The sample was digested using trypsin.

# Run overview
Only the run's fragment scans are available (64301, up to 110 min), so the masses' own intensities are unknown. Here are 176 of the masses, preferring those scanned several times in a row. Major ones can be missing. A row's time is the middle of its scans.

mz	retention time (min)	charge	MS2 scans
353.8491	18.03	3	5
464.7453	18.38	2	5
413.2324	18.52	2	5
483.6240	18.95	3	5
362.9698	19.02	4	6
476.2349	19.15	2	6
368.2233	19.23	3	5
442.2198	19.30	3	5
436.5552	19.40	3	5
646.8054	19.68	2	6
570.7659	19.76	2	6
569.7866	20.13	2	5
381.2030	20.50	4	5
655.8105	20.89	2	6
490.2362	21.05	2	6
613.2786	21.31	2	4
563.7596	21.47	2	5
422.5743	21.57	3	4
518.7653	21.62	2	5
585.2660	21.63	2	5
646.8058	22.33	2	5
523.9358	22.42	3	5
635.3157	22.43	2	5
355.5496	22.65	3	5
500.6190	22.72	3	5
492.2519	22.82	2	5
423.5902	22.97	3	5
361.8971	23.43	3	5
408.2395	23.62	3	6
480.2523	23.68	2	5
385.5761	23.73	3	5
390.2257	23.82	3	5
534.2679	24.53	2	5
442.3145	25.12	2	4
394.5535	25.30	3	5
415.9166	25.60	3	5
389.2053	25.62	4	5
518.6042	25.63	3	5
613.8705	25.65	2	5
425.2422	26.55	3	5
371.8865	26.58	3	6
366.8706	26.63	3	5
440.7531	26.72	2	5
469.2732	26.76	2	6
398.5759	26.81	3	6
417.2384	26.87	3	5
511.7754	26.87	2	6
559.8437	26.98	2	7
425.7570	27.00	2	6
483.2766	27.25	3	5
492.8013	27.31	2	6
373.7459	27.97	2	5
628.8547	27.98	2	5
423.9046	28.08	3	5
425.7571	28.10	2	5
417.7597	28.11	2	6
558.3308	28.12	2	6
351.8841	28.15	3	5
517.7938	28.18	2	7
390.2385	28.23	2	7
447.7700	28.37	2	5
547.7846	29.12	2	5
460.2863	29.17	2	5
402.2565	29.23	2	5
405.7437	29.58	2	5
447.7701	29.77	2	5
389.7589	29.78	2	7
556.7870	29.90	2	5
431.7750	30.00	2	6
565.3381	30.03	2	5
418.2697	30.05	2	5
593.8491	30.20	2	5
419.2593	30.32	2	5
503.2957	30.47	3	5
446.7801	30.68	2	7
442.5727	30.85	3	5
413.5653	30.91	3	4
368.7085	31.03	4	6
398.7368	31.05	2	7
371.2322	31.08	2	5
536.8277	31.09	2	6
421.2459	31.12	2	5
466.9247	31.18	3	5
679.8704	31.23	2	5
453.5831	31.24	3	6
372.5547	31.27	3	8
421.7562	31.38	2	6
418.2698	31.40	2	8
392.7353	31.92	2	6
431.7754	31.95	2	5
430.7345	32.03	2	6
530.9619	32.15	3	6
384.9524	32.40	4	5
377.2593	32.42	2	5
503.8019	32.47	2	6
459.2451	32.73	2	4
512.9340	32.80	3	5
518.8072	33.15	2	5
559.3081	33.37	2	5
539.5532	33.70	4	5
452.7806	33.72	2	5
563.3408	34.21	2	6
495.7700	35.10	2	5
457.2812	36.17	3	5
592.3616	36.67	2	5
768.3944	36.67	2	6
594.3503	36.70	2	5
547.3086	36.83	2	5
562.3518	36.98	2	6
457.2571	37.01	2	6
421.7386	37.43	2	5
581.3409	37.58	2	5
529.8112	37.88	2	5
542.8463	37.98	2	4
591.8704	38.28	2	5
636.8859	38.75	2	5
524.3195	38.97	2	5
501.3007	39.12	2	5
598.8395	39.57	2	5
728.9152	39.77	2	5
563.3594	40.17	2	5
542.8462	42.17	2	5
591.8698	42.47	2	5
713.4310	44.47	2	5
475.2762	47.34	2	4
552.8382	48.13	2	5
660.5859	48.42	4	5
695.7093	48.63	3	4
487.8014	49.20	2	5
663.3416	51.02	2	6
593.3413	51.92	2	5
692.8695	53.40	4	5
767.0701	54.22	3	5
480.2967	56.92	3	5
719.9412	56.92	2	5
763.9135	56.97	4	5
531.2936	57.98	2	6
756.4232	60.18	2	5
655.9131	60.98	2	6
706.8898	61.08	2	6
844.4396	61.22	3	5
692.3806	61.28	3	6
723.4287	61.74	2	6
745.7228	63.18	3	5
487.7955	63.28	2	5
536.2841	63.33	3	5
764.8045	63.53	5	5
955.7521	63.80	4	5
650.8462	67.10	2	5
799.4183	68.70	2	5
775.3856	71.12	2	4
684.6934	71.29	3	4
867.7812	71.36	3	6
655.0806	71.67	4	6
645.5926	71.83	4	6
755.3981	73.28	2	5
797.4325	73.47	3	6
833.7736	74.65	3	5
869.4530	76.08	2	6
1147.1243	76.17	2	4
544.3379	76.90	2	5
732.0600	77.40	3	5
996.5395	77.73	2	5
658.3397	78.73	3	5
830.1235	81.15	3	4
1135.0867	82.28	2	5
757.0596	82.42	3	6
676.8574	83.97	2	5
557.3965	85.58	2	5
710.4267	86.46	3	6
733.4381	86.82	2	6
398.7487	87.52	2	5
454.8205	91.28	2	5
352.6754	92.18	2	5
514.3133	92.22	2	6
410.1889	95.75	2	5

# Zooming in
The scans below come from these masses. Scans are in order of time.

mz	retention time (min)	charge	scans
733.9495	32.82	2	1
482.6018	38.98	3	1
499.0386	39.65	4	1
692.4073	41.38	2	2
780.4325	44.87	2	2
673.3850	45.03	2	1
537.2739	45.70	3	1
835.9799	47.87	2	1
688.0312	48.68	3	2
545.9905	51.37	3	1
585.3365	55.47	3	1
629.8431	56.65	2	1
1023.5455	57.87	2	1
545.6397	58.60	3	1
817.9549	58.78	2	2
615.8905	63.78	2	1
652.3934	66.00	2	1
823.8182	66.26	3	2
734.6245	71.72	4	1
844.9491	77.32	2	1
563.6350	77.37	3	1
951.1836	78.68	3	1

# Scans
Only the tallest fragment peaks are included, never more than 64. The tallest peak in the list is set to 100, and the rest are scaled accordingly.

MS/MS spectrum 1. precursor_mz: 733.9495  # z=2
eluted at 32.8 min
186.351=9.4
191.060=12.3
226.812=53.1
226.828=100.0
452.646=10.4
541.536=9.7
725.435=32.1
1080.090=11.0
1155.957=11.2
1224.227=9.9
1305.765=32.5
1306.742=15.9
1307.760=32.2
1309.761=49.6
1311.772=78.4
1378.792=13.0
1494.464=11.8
Ions assigned: -
Top candidate: no peptide assigned

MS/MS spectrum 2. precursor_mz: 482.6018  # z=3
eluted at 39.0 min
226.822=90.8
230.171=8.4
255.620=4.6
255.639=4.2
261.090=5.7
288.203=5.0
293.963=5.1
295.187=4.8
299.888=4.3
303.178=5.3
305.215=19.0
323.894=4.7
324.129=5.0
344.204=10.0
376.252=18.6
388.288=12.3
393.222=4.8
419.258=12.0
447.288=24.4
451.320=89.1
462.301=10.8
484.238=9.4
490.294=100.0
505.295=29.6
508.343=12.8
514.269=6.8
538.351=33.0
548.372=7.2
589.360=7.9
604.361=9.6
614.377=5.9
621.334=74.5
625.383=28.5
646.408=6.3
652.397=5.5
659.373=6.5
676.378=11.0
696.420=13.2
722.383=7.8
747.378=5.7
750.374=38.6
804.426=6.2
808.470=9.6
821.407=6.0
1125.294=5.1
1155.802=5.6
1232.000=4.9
Ions assigned:
  451.320 y1 +K[TMTpro]
  538.351 y2 +S
  625.383 y3 +S
  696.420 y4 +A
  514.269 y7^2 +AME
  419.258 b2 +[TMTpro]-GG
  490.294 b3 +A
  621.334 b4 +M
  750.374 b5 +E
  821.407 b6 +A
  462.301 a3
  722.383 a5
  261.090 ME internal
  305.215 tag ion
Top candidate: [TMTpro]-GGAMEASSK[TMTpro]
Confidence: 99%

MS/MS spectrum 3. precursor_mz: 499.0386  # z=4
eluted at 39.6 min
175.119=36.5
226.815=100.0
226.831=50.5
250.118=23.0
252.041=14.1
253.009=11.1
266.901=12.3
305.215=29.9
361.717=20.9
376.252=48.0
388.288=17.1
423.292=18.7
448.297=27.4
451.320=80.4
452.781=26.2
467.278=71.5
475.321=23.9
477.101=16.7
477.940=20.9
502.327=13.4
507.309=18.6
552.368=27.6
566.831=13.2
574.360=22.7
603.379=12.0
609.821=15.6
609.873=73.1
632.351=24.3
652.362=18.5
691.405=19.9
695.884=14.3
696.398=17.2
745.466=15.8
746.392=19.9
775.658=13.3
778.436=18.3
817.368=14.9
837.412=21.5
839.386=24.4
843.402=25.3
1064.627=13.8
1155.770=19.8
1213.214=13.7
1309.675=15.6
Ions assigned:
  175.119 y1 +R
  452.781 y5^2
  566.831 y7^2 +VE
  652.362 y9^2 +GN
  695.884 y10^2 +S
  376.252 b1 +[TMTpro]-A
  475.321 b2 +V
  603.379 b3 +Q
  305.215 tag ion
Top candidate: [TMTpro]-AVQSGNVEPEK[TMTpro]AR
Confidence: 99%

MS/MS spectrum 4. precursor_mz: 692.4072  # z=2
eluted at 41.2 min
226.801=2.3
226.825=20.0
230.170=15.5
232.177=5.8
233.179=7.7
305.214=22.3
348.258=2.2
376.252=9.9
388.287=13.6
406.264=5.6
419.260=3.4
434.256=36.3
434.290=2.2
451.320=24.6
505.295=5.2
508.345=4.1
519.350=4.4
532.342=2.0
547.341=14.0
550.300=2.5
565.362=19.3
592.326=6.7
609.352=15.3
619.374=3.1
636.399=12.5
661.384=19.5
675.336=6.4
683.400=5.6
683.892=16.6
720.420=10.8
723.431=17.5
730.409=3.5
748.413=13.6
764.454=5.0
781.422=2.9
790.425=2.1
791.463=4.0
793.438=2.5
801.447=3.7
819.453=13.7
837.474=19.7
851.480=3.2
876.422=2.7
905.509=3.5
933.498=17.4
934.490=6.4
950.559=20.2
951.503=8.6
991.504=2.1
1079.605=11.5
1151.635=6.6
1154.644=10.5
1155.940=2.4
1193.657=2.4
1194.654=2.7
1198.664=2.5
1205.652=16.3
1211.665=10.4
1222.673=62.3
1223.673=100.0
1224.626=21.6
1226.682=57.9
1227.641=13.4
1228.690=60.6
Ions assigned:
  451.320 y1 +K[TMTpro]
  565.362 y2 +N
  636.399 y3 +A
  723.431 y4 +S
  837.474 y5 +N
  950.559 y6 +L
  434.256 b1 +[TMTpro]-E
  547.341 b2 +L
  661.384 b3 +N
  748.413 b4 +S
  819.453 b5 +A
  933.498 b6 +N
  434.290 y1-NH3
  619.374 y3-NH3
  730.409 b4-H2O
  801.447 b5-H2O
  406.264 a1
  519.350 a2
  720.420 a4
  791.463 a5
  683.400 precursor-H2O^2
  683.892 precursor-NH3^2
  305.214 tag ion
Top candidate: [TMTpro]-ELNSANK[TMTpro]
Confidence: 99%

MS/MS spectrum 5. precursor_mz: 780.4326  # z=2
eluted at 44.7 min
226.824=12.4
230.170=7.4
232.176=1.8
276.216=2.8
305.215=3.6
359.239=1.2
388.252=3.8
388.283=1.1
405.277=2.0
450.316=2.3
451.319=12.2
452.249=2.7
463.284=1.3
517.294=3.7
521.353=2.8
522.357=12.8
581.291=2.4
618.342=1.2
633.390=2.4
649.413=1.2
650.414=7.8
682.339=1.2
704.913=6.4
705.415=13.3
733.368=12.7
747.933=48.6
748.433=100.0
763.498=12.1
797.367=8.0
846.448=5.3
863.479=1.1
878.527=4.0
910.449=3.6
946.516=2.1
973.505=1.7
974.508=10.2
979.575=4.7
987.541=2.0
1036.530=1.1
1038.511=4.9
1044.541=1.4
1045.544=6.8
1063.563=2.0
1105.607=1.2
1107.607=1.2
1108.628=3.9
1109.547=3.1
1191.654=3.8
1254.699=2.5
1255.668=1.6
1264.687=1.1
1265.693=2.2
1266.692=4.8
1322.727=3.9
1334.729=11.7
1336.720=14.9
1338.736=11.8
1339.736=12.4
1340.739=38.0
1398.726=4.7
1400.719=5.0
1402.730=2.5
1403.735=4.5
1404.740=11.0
Ions assigned:
  451.319 y1 +K[TMTpro]
  522.357 y2 +A
  650.414 y3 +Q
  763.498 y4 +L
  878.527 y5 +D
  979.575 y6 +T
  452.249 b1 +[TMTpro]-M[Oxidation]
  581.291 b2 +E
  682.339 b3 +T
  797.367 b4 +D
  910.449 b5 +L
  1038.511 b6 +Q
  1109.547 b7 +A
  633.390 y3-NH3
  517.294 b2-CH4SO
  618.342 b3-CH4SO
  733.368 b4-CH4SO
  846.448 b5-CH4SO
  974.508 b6-CH4SO
  1045.544 b7-CH4SO
  748.433 precursor-CH4SO^2
  305.215 tag ion
Top candidate: [TMTpro]-M[Oxidation]ETDLQAK[TMTpro]
Confidence: 99%

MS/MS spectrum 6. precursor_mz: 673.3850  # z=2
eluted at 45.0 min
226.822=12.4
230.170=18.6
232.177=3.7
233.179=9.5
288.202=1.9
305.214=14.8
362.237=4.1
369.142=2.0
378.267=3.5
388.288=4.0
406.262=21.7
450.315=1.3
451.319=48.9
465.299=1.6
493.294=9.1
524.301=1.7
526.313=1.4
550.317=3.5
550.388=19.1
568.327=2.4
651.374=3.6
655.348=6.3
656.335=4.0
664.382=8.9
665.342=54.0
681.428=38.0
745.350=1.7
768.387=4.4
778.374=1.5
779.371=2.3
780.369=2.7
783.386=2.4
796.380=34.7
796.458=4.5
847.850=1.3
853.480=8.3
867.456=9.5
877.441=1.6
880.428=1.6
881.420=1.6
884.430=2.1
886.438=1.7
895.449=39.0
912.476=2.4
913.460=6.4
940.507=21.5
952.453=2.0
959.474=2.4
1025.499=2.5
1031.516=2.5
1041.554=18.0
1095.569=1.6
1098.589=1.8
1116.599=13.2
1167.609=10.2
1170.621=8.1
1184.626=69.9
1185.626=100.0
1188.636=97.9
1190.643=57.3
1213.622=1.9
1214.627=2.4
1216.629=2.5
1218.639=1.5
Ions assigned:
  451.319 y1 +K[TMTpro]
  550.388 y2 +V
  681.428 y3 +M
  796.458 y4 +D
  853.480 y5 +G
  940.507 y6 +S
  406.262 b1 +[TMTpro]-T
  493.294 b2 +S
  550.317 b3 +G
  665.342 b4 +D
  796.380 b5 +M
  895.449 b6 +V
  778.374 b5-H2O
  877.441 b6-H2O
  378.267 a1
  465.299 a2
  768.387 a5
  867.456 a6
  664.382 precursor-H2O^2
  305.214 tag ion
Top candidate: [TMTpro]-TSGDMVK[TMTpro]
Confidence: 99%

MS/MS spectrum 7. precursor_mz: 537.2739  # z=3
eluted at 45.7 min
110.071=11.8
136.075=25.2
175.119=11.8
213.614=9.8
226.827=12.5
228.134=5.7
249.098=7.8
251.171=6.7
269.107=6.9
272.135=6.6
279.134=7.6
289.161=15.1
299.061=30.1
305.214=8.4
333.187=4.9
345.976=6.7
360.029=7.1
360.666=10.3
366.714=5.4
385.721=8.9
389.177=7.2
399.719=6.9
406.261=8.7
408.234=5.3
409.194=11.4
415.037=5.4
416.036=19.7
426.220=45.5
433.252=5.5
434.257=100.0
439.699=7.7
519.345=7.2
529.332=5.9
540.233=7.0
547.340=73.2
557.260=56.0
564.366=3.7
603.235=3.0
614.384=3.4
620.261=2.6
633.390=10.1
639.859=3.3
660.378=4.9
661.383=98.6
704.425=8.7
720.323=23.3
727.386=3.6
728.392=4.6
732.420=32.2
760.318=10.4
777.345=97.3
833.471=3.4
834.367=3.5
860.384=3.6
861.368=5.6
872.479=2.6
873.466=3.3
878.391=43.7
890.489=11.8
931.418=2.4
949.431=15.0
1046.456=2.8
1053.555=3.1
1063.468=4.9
Ions assigned:
  175.119 y1 +R
  289.161 y2 +N
  426.220 y3 +H
  213.614 y3^2
  557.260 y4 +M
  279.134 y4^2
  720.323 y5 +Y
  360.666 y5^2
  777.345 y6 +G
  389.177 y6^2
  878.391 y7 +T
  439.699 y7^2
  949.431 y8 +A
  1063.468 y9 +N
  434.257 b1 +[TMTpro]-E
  547.340 b2 +L
  661.383 b3 +N
  732.420 b4 +A
  833.471 b5 +T
  890.489 b6 +G
  1053.555 b7 +Y
  272.135 y2-NH3
  409.194 y3-NH3
  540.233 y4-NH3
  760.318 y6-NH3
  860.384 y7-H2O
  861.368 y7-NH3
  931.418 y8-H2O
  529.332 b2-H2O
  872.479 b6-H2O
  873.466 b6-NH3
  406.261 a1
  519.345 a2
  633.390 a3
  704.425 a4
  228.134 LN internal
  269.107 MH internal
  110.071 Imm-H
  136.075 Imm-Y
  305.214 tag ion
Top candidate: [TMTpro]-ELNATGYMHNR
Confidence: 99%

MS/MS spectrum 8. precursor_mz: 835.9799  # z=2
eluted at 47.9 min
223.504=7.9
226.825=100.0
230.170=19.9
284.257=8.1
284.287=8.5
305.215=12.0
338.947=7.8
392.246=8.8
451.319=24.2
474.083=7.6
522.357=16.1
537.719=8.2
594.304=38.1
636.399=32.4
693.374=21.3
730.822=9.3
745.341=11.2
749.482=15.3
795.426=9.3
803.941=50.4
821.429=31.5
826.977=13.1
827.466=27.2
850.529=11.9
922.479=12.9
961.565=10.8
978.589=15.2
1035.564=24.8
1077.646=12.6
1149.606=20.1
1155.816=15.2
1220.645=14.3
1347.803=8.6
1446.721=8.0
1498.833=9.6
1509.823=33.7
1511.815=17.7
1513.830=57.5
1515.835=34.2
Ions assigned:
  451.319 y1 +K[TMTpro]
  522.357 y2 +A
  636.399 y3 +N
  749.482 y4 +L
  850.529 y5 +T
  978.589 y6 +Q
  392.246 b1 +[TMTpro]-S
  594.304 b3 +SD
  693.374 b4 +V
  821.429 b5 +Q
  922.479 b6 +T
  1035.564 b7 +L
  1149.606 b8 +N
  1220.645 b9 +A
  961.565 y6-NH3
  826.977 precursor-H2O^2
  827.466 precursor-NH3^2
  305.215 tag ion
Top candidate: [TMTpro]-SSDVQTLNAK[TMTpro]
Confidence: 99%

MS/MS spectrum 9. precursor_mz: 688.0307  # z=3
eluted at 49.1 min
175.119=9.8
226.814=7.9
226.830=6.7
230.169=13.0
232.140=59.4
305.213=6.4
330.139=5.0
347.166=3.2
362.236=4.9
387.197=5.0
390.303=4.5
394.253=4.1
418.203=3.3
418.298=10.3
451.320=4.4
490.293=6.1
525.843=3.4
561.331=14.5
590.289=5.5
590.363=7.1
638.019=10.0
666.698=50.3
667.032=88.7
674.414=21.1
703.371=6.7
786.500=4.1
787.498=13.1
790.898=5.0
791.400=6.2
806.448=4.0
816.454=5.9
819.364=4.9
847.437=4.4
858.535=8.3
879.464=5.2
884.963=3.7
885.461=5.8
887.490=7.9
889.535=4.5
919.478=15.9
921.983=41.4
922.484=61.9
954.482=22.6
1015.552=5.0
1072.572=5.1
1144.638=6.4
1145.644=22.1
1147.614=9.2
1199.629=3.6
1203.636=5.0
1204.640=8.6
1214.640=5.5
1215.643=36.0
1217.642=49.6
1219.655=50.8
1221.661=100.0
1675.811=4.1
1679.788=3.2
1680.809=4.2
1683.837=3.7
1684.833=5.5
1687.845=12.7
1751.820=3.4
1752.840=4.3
Ions assigned:
  175.119 y1 +R
  418.298 b1 +[TMTpro]-I
  525.843 b4^2 +AK[TMTpro]E
  590.363 b5^2 +E
  806.448 b9^2
  387.197 y3-CH4SO
  819.364 y7-CH4SO
  390.303 a1
  666.698 precursor-CH4SO^3
  305.213 tag ion
  667.032 precursor-CH4SO^3 M+1
Top candidate: [TMTpro]-IAK[TMTpro]EEMATEM[Oxidation]ER
Confidence: 65%
Also possible: [TMTpro]-IAK[TMTpro]EEM[Oxidation]ATEMER (20%)
Probable co-eluting peptide: [TMTpro]-GQAIIATADGR (2+, m/z 688.89): y2 232.140, y3 347.166, y4 418.203, b2 490.293, b3 561.331, y6 590.289, b4 674.414, y7 703.371, b5 787.498, y8 816.454, b6 858.535, y9 887.490, y10 1015.552, b9 1145.644

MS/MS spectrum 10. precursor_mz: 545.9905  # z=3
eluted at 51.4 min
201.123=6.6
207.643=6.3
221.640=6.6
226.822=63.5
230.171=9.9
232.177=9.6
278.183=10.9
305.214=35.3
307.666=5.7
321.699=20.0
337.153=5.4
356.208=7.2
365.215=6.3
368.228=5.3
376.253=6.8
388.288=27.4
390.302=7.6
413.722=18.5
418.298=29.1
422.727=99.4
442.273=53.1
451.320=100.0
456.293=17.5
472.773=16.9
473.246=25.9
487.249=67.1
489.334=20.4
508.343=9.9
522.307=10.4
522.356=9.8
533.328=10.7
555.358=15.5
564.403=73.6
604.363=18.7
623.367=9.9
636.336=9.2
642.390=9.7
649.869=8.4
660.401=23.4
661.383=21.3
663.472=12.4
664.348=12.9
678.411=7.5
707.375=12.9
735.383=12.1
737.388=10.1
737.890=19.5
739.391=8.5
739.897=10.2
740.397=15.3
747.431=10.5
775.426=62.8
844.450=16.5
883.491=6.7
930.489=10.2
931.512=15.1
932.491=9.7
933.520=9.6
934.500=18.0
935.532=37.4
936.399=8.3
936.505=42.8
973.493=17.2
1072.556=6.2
Ions assigned:
  451.320 y1 +K[TMTpro]
  564.403 y2 +L
  663.472 y3 +V
  442.273 b1 +[TMTpro]-H
  221.640 b1^2
  555.358 b2 +L
  278.183 b2^2
  642.390 b3 +S
  321.699 b3^2
  365.215 b4^2 +S
  844.450 b5 +D
  422.727 b5^2
  973.493 b6 +E
  487.249 b6^2
  1072.556 b7 +V
  356.208 b4-H2O^2
  413.722 b5-H2O^2
  201.123 LS internal
  305.214 tag ion
Top candidate: [TMTpro]-HLSSDEVLK[TMTpro]
Confidence: 99%

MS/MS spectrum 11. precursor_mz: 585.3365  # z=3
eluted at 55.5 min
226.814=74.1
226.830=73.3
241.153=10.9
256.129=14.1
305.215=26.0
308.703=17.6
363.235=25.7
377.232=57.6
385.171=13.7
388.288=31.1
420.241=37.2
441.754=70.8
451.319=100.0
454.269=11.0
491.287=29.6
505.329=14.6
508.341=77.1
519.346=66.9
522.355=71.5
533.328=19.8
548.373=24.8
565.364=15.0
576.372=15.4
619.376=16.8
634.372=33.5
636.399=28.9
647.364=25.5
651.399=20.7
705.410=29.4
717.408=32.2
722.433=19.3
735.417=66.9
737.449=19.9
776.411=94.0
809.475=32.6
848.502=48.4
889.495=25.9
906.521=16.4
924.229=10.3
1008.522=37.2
Ions assigned:
  451.319 y1 +K[TMTpro]
  508.341 y2 +G
  636.399 y3 +Q
  737.449 y4 +T
  420.241 b1 +[TMTpro]-D
  533.328 b2 +L
  647.364 b3 +N
  776.411 b4 +E
  889.495 b5 +L
  505.329 a2
  619.376 a3
  305.215 tag ion
Top candidate: [TMTpro]-DLNELQTQGK[TMTpro]
Confidence: 99%
Probable co-eluting peptide: [TMTpro]-TVETLPSAEAK[TMTpro] (3+, m/z 585.35): y2 522.355, b3 634.372, y3 651.399, y4 722.433, b4 735.417, b5 848.502, y6 906.521

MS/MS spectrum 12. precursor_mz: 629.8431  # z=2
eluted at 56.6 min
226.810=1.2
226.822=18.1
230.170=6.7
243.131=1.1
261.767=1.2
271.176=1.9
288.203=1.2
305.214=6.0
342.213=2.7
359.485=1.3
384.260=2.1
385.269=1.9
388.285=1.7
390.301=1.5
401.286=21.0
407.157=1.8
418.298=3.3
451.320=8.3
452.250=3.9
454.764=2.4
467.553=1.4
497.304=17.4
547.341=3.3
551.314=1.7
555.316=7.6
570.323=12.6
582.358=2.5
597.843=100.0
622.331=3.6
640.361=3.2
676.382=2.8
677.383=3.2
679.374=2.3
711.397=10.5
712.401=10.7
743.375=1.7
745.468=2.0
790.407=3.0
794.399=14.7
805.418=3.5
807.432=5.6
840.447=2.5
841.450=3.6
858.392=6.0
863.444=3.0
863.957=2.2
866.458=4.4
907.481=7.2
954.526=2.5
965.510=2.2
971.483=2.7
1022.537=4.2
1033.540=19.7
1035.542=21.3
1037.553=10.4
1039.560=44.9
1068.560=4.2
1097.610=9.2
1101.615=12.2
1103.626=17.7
Ions assigned:
  288.203 y2 +IR
  401.286 y3 +L
  807.432 y6 +YQD
  452.250 b1 +[TMTpro]-M[Oxidation]
  743.375 b3 +YQ
  858.392 b4 +D
  971.483 b5 +L
  271.176 y2-NH3
  384.260 y3-NH3
  790.407 y6-NH3
  551.314 b2-CH4SO
  679.374 b3-CH4SO
  794.399 b4-CH4SO
  907.481 b5-CH4SO
  597.843 precursor-CH4SO^2
  305.214 tag ion
Top candidate: [TMTpro]-M[Oxidation]YQDLIR
Confidence: 90%

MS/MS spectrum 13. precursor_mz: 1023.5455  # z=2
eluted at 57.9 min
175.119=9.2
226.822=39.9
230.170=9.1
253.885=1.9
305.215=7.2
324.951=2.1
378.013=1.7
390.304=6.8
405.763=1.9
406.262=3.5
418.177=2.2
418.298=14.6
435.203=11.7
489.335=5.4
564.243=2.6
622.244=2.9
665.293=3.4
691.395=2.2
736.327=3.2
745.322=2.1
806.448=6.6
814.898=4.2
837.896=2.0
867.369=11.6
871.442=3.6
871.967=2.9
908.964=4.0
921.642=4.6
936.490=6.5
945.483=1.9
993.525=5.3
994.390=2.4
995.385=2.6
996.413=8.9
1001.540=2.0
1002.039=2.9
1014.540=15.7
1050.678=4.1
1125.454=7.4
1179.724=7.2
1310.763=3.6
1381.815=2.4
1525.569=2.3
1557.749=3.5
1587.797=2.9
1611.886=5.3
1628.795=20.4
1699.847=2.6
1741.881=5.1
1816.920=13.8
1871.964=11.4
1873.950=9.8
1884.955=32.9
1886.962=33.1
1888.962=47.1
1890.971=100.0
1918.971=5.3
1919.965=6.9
Ions assigned:
  175.119 y1 +R
  435.203 y3 +ME
  564.243 y4 +E
  665.293 y5 +T
  736.327 y6 +A
  867.369 y7 +M
  996.413 y8 +E
  1125.454 y9 +E
  1557.749 y10 +K[TMTpro]
  1628.795 y11 +A
  814.898 y11^2
  418.298 b1 +[TMTpro]-I
  489.335 b2 +A
  921.642 b3 +K[TMTpro]
  1050.678 b4 +E
  1179.724 b5 +E
  1310.763 b6 +M
  691.395 b7^2 +A
  1611.886 b9 +TE
  806.448 b9^2
  871.967 b10^2 +M
  1871.964 b11 +E
  936.490 b11^2
  418.177 y3-NH3
  390.304 a1
  1014.540 precursor-H2O^2
  305.215 tag ion
Top candidate: [TMTpro]-IAK[TMTpro]EEMATEMER
Confidence: 99%

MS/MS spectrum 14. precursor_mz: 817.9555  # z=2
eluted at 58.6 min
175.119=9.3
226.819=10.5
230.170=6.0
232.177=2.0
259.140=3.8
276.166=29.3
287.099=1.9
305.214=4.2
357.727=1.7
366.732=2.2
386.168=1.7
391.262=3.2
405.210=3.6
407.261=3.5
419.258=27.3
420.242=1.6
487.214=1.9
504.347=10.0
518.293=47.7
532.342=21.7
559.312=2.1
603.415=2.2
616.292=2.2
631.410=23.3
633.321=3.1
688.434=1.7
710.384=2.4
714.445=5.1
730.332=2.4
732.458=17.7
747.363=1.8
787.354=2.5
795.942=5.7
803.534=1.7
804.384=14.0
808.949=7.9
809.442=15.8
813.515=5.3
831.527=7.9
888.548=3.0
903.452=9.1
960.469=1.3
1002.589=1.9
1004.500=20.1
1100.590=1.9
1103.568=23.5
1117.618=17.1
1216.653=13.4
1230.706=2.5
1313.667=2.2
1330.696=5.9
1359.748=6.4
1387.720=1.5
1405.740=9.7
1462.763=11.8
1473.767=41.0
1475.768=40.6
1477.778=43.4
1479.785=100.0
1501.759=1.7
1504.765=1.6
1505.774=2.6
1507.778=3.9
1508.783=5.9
Ions assigned:
  175.119 y1 +R
  276.166 y2 +T
  405.210 y3 +E
  518.293 y4 +I
  633.321 y5 +D
  747.363 y6 +N
  804.384 y7 +G
  903.452 y8 +V
  1004.500 y9 +T
  1103.568 y10 +V
  1216.653 y11 +I
  419.258 b1 +[TMTpro]-N
  532.342 b2 +I
  631.410 b3 +V
  732.458 b4 +T
  831.527 b5 +V
  888.548 b6 +G
  1002.589 b7 +N
  1117.618 b8 +D
  1230.706 b9 +I
  1359.748 b10 +E
  259.140 y2-NH3
  616.292 y5-NH3
  730.332 y6-NH3
  787.354 y7-NH3
  714.445 b4-H2O
  813.515 b5-H2O
  1100.590 b8-NH3
  391.262 a1
  504.347 a2
  603.415 a3
  803.534 a5
  808.949 precursor-H2O^2
  809.442 precursor-NH3^2
  287.099 GND internal
  386.168 VGND internal
  305.214 tag ion
Top candidate: [TMTpro]-NIVTVGNDIETR
Confidence: 99%

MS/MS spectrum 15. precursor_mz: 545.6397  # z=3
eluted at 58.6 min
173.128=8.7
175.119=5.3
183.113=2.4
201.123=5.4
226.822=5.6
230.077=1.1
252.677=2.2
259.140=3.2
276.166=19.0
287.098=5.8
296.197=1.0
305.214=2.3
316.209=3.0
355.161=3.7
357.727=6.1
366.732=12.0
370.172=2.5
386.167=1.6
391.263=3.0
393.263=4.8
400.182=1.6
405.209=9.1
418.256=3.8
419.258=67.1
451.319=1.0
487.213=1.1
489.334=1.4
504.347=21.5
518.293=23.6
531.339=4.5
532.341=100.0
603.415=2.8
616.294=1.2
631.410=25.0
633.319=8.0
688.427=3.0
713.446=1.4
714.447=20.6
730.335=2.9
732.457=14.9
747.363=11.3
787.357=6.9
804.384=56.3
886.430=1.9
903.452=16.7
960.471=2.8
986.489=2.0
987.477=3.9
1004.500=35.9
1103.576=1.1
The same neutral mass as scan 14, in a different charge state and at about the same time. Recurring here: scan 14's y3, y4, y5, y6, y7, y8, y9 and y10.
Ions assigned:
  175.119 y1 +R
  276.166 y2 +T
  405.209 y3 +E
  518.293 y4 +I
  633.319 y5 +D
  747.363 y6 +N
  804.384 y7 +G
  903.452 y8 +V
  1004.500 y9 +T
  1103.576 y10 +V
  419.258 b1 +[TMTpro]-N
  532.341 b2 +I
  631.410 b3 +V
  732.457 b4 +T
  259.140 y2-NH3
  616.294 y5-NH3
  730.335 y6-NH3
  787.357 y7-NH3
  886.430 y8-NH3
  986.489 y9-H2O
  987.477 y9-NH3
  714.447 b4-H2O
  391.263 a1
  504.347 a2
  603.415 a3
  173.128 VT-CO internal
  183.113 VT-H2O internal
  201.123 VT internal
  230.077 ND internal
  287.098 GND internal
  386.167 VGND internal
  400.182 GNDI internal
  305.214 tag ion
Top candidate: [TMTpro]-NIVTVGNDIETR
Confidence: 99%

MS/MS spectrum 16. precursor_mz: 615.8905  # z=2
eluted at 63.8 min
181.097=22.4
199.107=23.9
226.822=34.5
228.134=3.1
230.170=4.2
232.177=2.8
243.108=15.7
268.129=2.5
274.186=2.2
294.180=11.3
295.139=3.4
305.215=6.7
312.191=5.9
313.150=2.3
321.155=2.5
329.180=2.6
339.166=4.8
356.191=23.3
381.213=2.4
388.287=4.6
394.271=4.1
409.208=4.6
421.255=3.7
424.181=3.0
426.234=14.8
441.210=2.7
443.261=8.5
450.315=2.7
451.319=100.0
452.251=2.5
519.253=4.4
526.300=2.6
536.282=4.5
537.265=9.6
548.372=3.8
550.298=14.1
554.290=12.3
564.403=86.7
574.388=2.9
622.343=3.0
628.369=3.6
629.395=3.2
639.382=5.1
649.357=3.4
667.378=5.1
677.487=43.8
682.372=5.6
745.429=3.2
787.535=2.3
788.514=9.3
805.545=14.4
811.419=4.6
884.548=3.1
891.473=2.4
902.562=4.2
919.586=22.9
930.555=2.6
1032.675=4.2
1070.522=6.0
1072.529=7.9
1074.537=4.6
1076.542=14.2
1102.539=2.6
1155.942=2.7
Ions assigned:
  451.319 y1 +K[TMTpro]
  564.403 y2 +I
  677.487 y3 +L
  554.290 b5
  667.378 b6 +L
  536.282 b5-H2O
  537.265 b5-NH3
  526.300 a5
  639.382 a6
  228.134 NI internal
  305.215 tag ion
Top candidate: [Acetyl]-VANINLIK[TMTpro]
Confidence: 80%
Also possible: [Acetyl]-VANNILIK[TMTpro] (5%)

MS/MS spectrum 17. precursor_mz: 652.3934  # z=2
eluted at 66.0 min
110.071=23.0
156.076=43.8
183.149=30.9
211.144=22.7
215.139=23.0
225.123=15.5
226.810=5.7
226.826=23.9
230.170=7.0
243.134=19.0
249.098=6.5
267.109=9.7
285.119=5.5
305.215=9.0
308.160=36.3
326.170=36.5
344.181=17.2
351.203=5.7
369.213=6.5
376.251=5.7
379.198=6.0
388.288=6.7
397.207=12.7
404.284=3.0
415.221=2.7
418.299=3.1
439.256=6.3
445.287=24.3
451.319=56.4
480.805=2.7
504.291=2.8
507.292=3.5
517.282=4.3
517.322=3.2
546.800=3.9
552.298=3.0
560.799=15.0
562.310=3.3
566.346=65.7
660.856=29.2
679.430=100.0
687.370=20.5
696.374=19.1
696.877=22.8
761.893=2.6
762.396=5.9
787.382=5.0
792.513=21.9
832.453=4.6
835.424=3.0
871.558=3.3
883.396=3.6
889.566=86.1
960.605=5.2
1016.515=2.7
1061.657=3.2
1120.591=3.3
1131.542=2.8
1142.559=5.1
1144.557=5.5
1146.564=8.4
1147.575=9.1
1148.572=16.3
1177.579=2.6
Ions assigned:
  451.319 y1 +K[TMTpro]
  566.346 y2 +D
  679.430 y3 +L
  792.513 y4 +I
  889.566 y5 +P
  445.287 y5^2
  960.605 y6 +A
  480.805 y6^2
  1061.657 y7 +T
  243.134 b2 +EL
  344.181 b3 +T
  415.221 b4 +A
  871.558 y5-H2O
  225.123 b2-H2O
  326.170 b3-H2O
  397.207 b4-H2O
  215.139 a2
  183.149 PI-CO internal
  211.144 PI internal
  439.256 PILD internal
  305.215 tag ion
Top candidate: ELTAPILDK[TMTpro]
Confidence: 99%

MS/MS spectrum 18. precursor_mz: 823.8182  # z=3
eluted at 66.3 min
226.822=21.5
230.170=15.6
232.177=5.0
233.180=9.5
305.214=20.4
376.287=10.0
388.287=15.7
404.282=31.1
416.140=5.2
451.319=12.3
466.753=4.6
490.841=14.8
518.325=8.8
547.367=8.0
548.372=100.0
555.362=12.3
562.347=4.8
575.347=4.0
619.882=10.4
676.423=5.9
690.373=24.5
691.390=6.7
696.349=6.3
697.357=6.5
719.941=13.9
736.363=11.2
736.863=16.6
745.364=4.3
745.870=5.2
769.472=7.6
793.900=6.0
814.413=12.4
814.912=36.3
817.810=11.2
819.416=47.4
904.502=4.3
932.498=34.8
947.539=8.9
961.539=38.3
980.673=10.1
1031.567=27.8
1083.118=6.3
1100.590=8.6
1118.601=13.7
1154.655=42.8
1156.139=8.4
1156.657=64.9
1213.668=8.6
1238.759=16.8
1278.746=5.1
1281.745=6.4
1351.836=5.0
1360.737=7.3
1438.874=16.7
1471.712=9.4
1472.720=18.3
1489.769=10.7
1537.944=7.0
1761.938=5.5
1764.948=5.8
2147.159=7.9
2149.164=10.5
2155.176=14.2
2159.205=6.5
Ions assigned:
  451.319 y1 +K[TMTpro]
  548.372 y2 +P
  980.673 y3 +K[TMTpro]
  490.841 y3^2
  555.362 y4^2 +E
  1238.759 y5 +E
  619.882 y5^2
  1351.836 y6 +I
  676.423 y6^2
  1438.874 y7 +S
  719.941 y7^2
  1537.944 y8 +V
  769.472 y8^2
  404.282 b1 +[TMTpro]-V
  518.325 b2 +N
  575.347 b3 +G
  690.373 b4 +D
  819.416 b5 +E
  932.498 b6 +I
  1031.567 b7 +V
  1118.601 b8 +S
  1360.737 b10 +IE
  1489.769 b11 +E
  961.539 b12^2 +K[TMTpro]
  1100.590 b8-H2O
  1213.668 b9-H2O
  376.287 a1
  904.502 a6
  817.810 precursor-H2O^3
  416.140 NGDE internal
  562.347 EK[TMTpro] internal
  691.390 EEK[TMTpro] internal
  305.214 tag ion
Top candidate: [TMTpro]-VNGDEIVSIEEK[TMTpro]PK[TMTpro]
Confidence: 99%

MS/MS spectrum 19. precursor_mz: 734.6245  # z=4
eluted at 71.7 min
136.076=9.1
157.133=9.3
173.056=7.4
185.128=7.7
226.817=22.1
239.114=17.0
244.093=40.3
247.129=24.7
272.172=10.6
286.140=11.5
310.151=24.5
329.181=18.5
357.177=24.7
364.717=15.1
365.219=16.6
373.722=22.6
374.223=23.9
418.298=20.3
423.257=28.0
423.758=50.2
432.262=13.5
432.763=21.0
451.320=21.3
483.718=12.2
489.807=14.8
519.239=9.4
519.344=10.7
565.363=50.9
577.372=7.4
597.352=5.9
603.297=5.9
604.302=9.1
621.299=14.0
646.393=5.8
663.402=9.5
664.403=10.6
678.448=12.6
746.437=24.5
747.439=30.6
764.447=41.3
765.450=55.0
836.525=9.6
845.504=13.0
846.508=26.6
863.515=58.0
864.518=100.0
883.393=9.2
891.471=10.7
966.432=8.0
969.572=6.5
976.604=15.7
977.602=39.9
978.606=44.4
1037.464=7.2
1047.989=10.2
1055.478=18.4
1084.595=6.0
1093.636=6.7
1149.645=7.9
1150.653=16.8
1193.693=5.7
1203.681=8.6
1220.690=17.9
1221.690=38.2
Ions assigned:
  451.320 y1 +K[TMTpro]
  565.363 y2 +N
  678.448 y3 +I
  969.572 y6 +AGY
  1084.595 y7 +D
  891.471 y14^2
  239.114 b2 +TH
  310.151 b3 +A
  621.299 b6 +PVD
  883.393 b8 +FD
  1055.478 b10 +TA
  1047.989 b21^2
  966.432 b9-H2O
  483.718 b9-H2O^2
  1037.464 b10-H2O
  519.239 b10-H2O^2
  244.093 DAG internal
  329.181 AVAS internal
  136.076 Imm-Y
Top candidate: THAPVDFDTAVASTITSHDAGYINK[TMTpro]
Confidence: 99%

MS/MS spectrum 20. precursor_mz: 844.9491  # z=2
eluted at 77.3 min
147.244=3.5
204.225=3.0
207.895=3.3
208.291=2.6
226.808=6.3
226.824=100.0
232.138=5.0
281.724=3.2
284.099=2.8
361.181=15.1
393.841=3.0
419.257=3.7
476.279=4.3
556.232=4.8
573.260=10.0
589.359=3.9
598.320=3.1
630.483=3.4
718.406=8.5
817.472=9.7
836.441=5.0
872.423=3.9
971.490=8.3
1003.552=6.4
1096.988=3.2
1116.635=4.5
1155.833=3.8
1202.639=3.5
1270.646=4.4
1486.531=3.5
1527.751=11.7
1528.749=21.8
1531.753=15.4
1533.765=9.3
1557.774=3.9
Ions assigned:
  232.138 y2 +GR
  361.181 y3 +E
  573.260 y5 +PD
  872.423 y7 +WL
  971.490 y8 +V
  1270.646 y11 +GIE
  419.257 b1 +[TMTpro]-N
  476.279 b2 +G
  589.359 b3 +I
  718.406 b4 +E
  817.472 b5 +V
  1003.552 b6 +W
  1116.635 b7 +L
  556.232 y5-NH3
  836.441 precursor-NH3^2
Top candidate: [TMTpro]-NGIEVWLPDEGR
Confidence: 99%

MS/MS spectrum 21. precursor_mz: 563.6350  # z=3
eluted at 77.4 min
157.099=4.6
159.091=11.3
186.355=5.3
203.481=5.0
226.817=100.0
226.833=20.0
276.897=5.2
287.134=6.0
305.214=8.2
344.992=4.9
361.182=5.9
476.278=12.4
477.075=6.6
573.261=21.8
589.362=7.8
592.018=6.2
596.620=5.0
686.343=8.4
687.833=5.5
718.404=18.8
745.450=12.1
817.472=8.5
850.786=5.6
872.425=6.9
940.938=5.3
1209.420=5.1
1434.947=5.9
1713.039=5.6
The same neutral mass as scan 20, in a different charge state and at about the same time. Shared peaks include scan 20's b2, b3, b4, b5, y3, y5 and y7.
Ions assigned:
  361.182 y3 +EGR
  573.261 y5 +PD
  287.134 y5^2
  686.343 y6 +L
  872.425 y7 +W
  476.278 b2 +[TMTpro]-NG
  589.362 b3 +I
  718.404 b4 +E
  817.472 b5 +V
  159.091 Imm-W
  305.214 tag ion
Top candidate: [TMTpro]-NGIEVWLPDEGR
Confidence: 99%

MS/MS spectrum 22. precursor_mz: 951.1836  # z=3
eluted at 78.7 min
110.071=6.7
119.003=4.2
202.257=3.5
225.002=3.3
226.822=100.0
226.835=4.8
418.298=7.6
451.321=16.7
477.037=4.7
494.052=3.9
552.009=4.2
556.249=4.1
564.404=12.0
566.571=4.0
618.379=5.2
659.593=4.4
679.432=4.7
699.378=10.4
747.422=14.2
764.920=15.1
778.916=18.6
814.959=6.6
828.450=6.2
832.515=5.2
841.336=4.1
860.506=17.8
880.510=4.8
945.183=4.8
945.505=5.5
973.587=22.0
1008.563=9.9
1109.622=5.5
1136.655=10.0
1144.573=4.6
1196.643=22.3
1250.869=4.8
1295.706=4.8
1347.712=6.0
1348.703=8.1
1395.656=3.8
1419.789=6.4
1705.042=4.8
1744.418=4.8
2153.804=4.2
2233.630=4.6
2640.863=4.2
Ions assigned:
  451.321 y1 +K[TMTpro]
  564.404 y2 +I
  679.432 y3 +D
  880.510 y5 +SN
  1008.563 y7 +GA
  1109.622 y8 +T
  1196.643 y9 +S
  1295.706 y10 +V
  418.298 b1 +[TMTpro]-L
  618.379 b3 +AE
  747.422 b4 +E
  860.506 b5 +I
  973.587 b6 +I
  1136.655 b7 +Y
  778.916 b11^2
  828.450 b12^2 +V
  1144.573 b19^2
  832.515 a5
  945.183 precursor-H2O^3
  945.505 precursor-NH3^3
  110.071 Imm-H
Top candidate: [TMTpro]-LAEEIIYGPEHVSTGASNDIK[TMTpro]
Confidence: 99%

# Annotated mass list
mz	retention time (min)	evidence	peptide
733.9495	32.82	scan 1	unlabelled
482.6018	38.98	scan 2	[TMTpro]-GGAMEASSK[TMTpro]
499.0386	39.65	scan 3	[TMTpro]-AVQSGNVEPEK[TMTpro]AR
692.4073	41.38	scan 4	[TMTpro]-ELNSANK[TMTpro]
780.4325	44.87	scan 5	[TMTpro]-M[Oxidation]ETDLQAK[TMTpro]
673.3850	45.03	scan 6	[TMTpro]-TSGDMVK[TMTpro]
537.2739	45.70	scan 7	[TMTpro]-ELNATGYMHNR
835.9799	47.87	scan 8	[TMTpro]-SSDVQTLNAK[TMTpro]
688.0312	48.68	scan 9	[TMTpro]-IAK[TMTpro]EEMATEM[Oxidation]ER (site uncertain)
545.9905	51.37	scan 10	[TMTpro]-HLSSDEVLK[TMTpro]
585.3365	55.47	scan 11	[TMTpro]-DLNELQTQGK[TMTpro]
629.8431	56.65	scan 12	[TMTpro]-M[Oxidation]YQDLIR
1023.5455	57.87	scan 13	[TMTpro]-IAK[TMTpro]EEMATEMER
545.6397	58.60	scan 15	[TMTpro]-NIVTVGNDIETR
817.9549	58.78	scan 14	[TMTpro]-NIVTVGNDIETR
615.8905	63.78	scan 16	[Acetyl]-VANINLIK[TMTpro] (uncertain)
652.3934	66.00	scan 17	ELTAPILDK[TMTpro]
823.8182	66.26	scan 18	[TMTpro]-VNGDEIVSIEEK[TMTpro]PK[TMTpro]
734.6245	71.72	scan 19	THAPVDFDTAVASTITSHDAGYINK[TMTpro]
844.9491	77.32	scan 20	[TMTpro]-NGIEVWLPDEGR
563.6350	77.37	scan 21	[TMTpro]-NGIEVWLPDEGR
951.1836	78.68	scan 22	[TMTpro]-LAEEIIYGPEHVSTGASNDIK[TMTpro]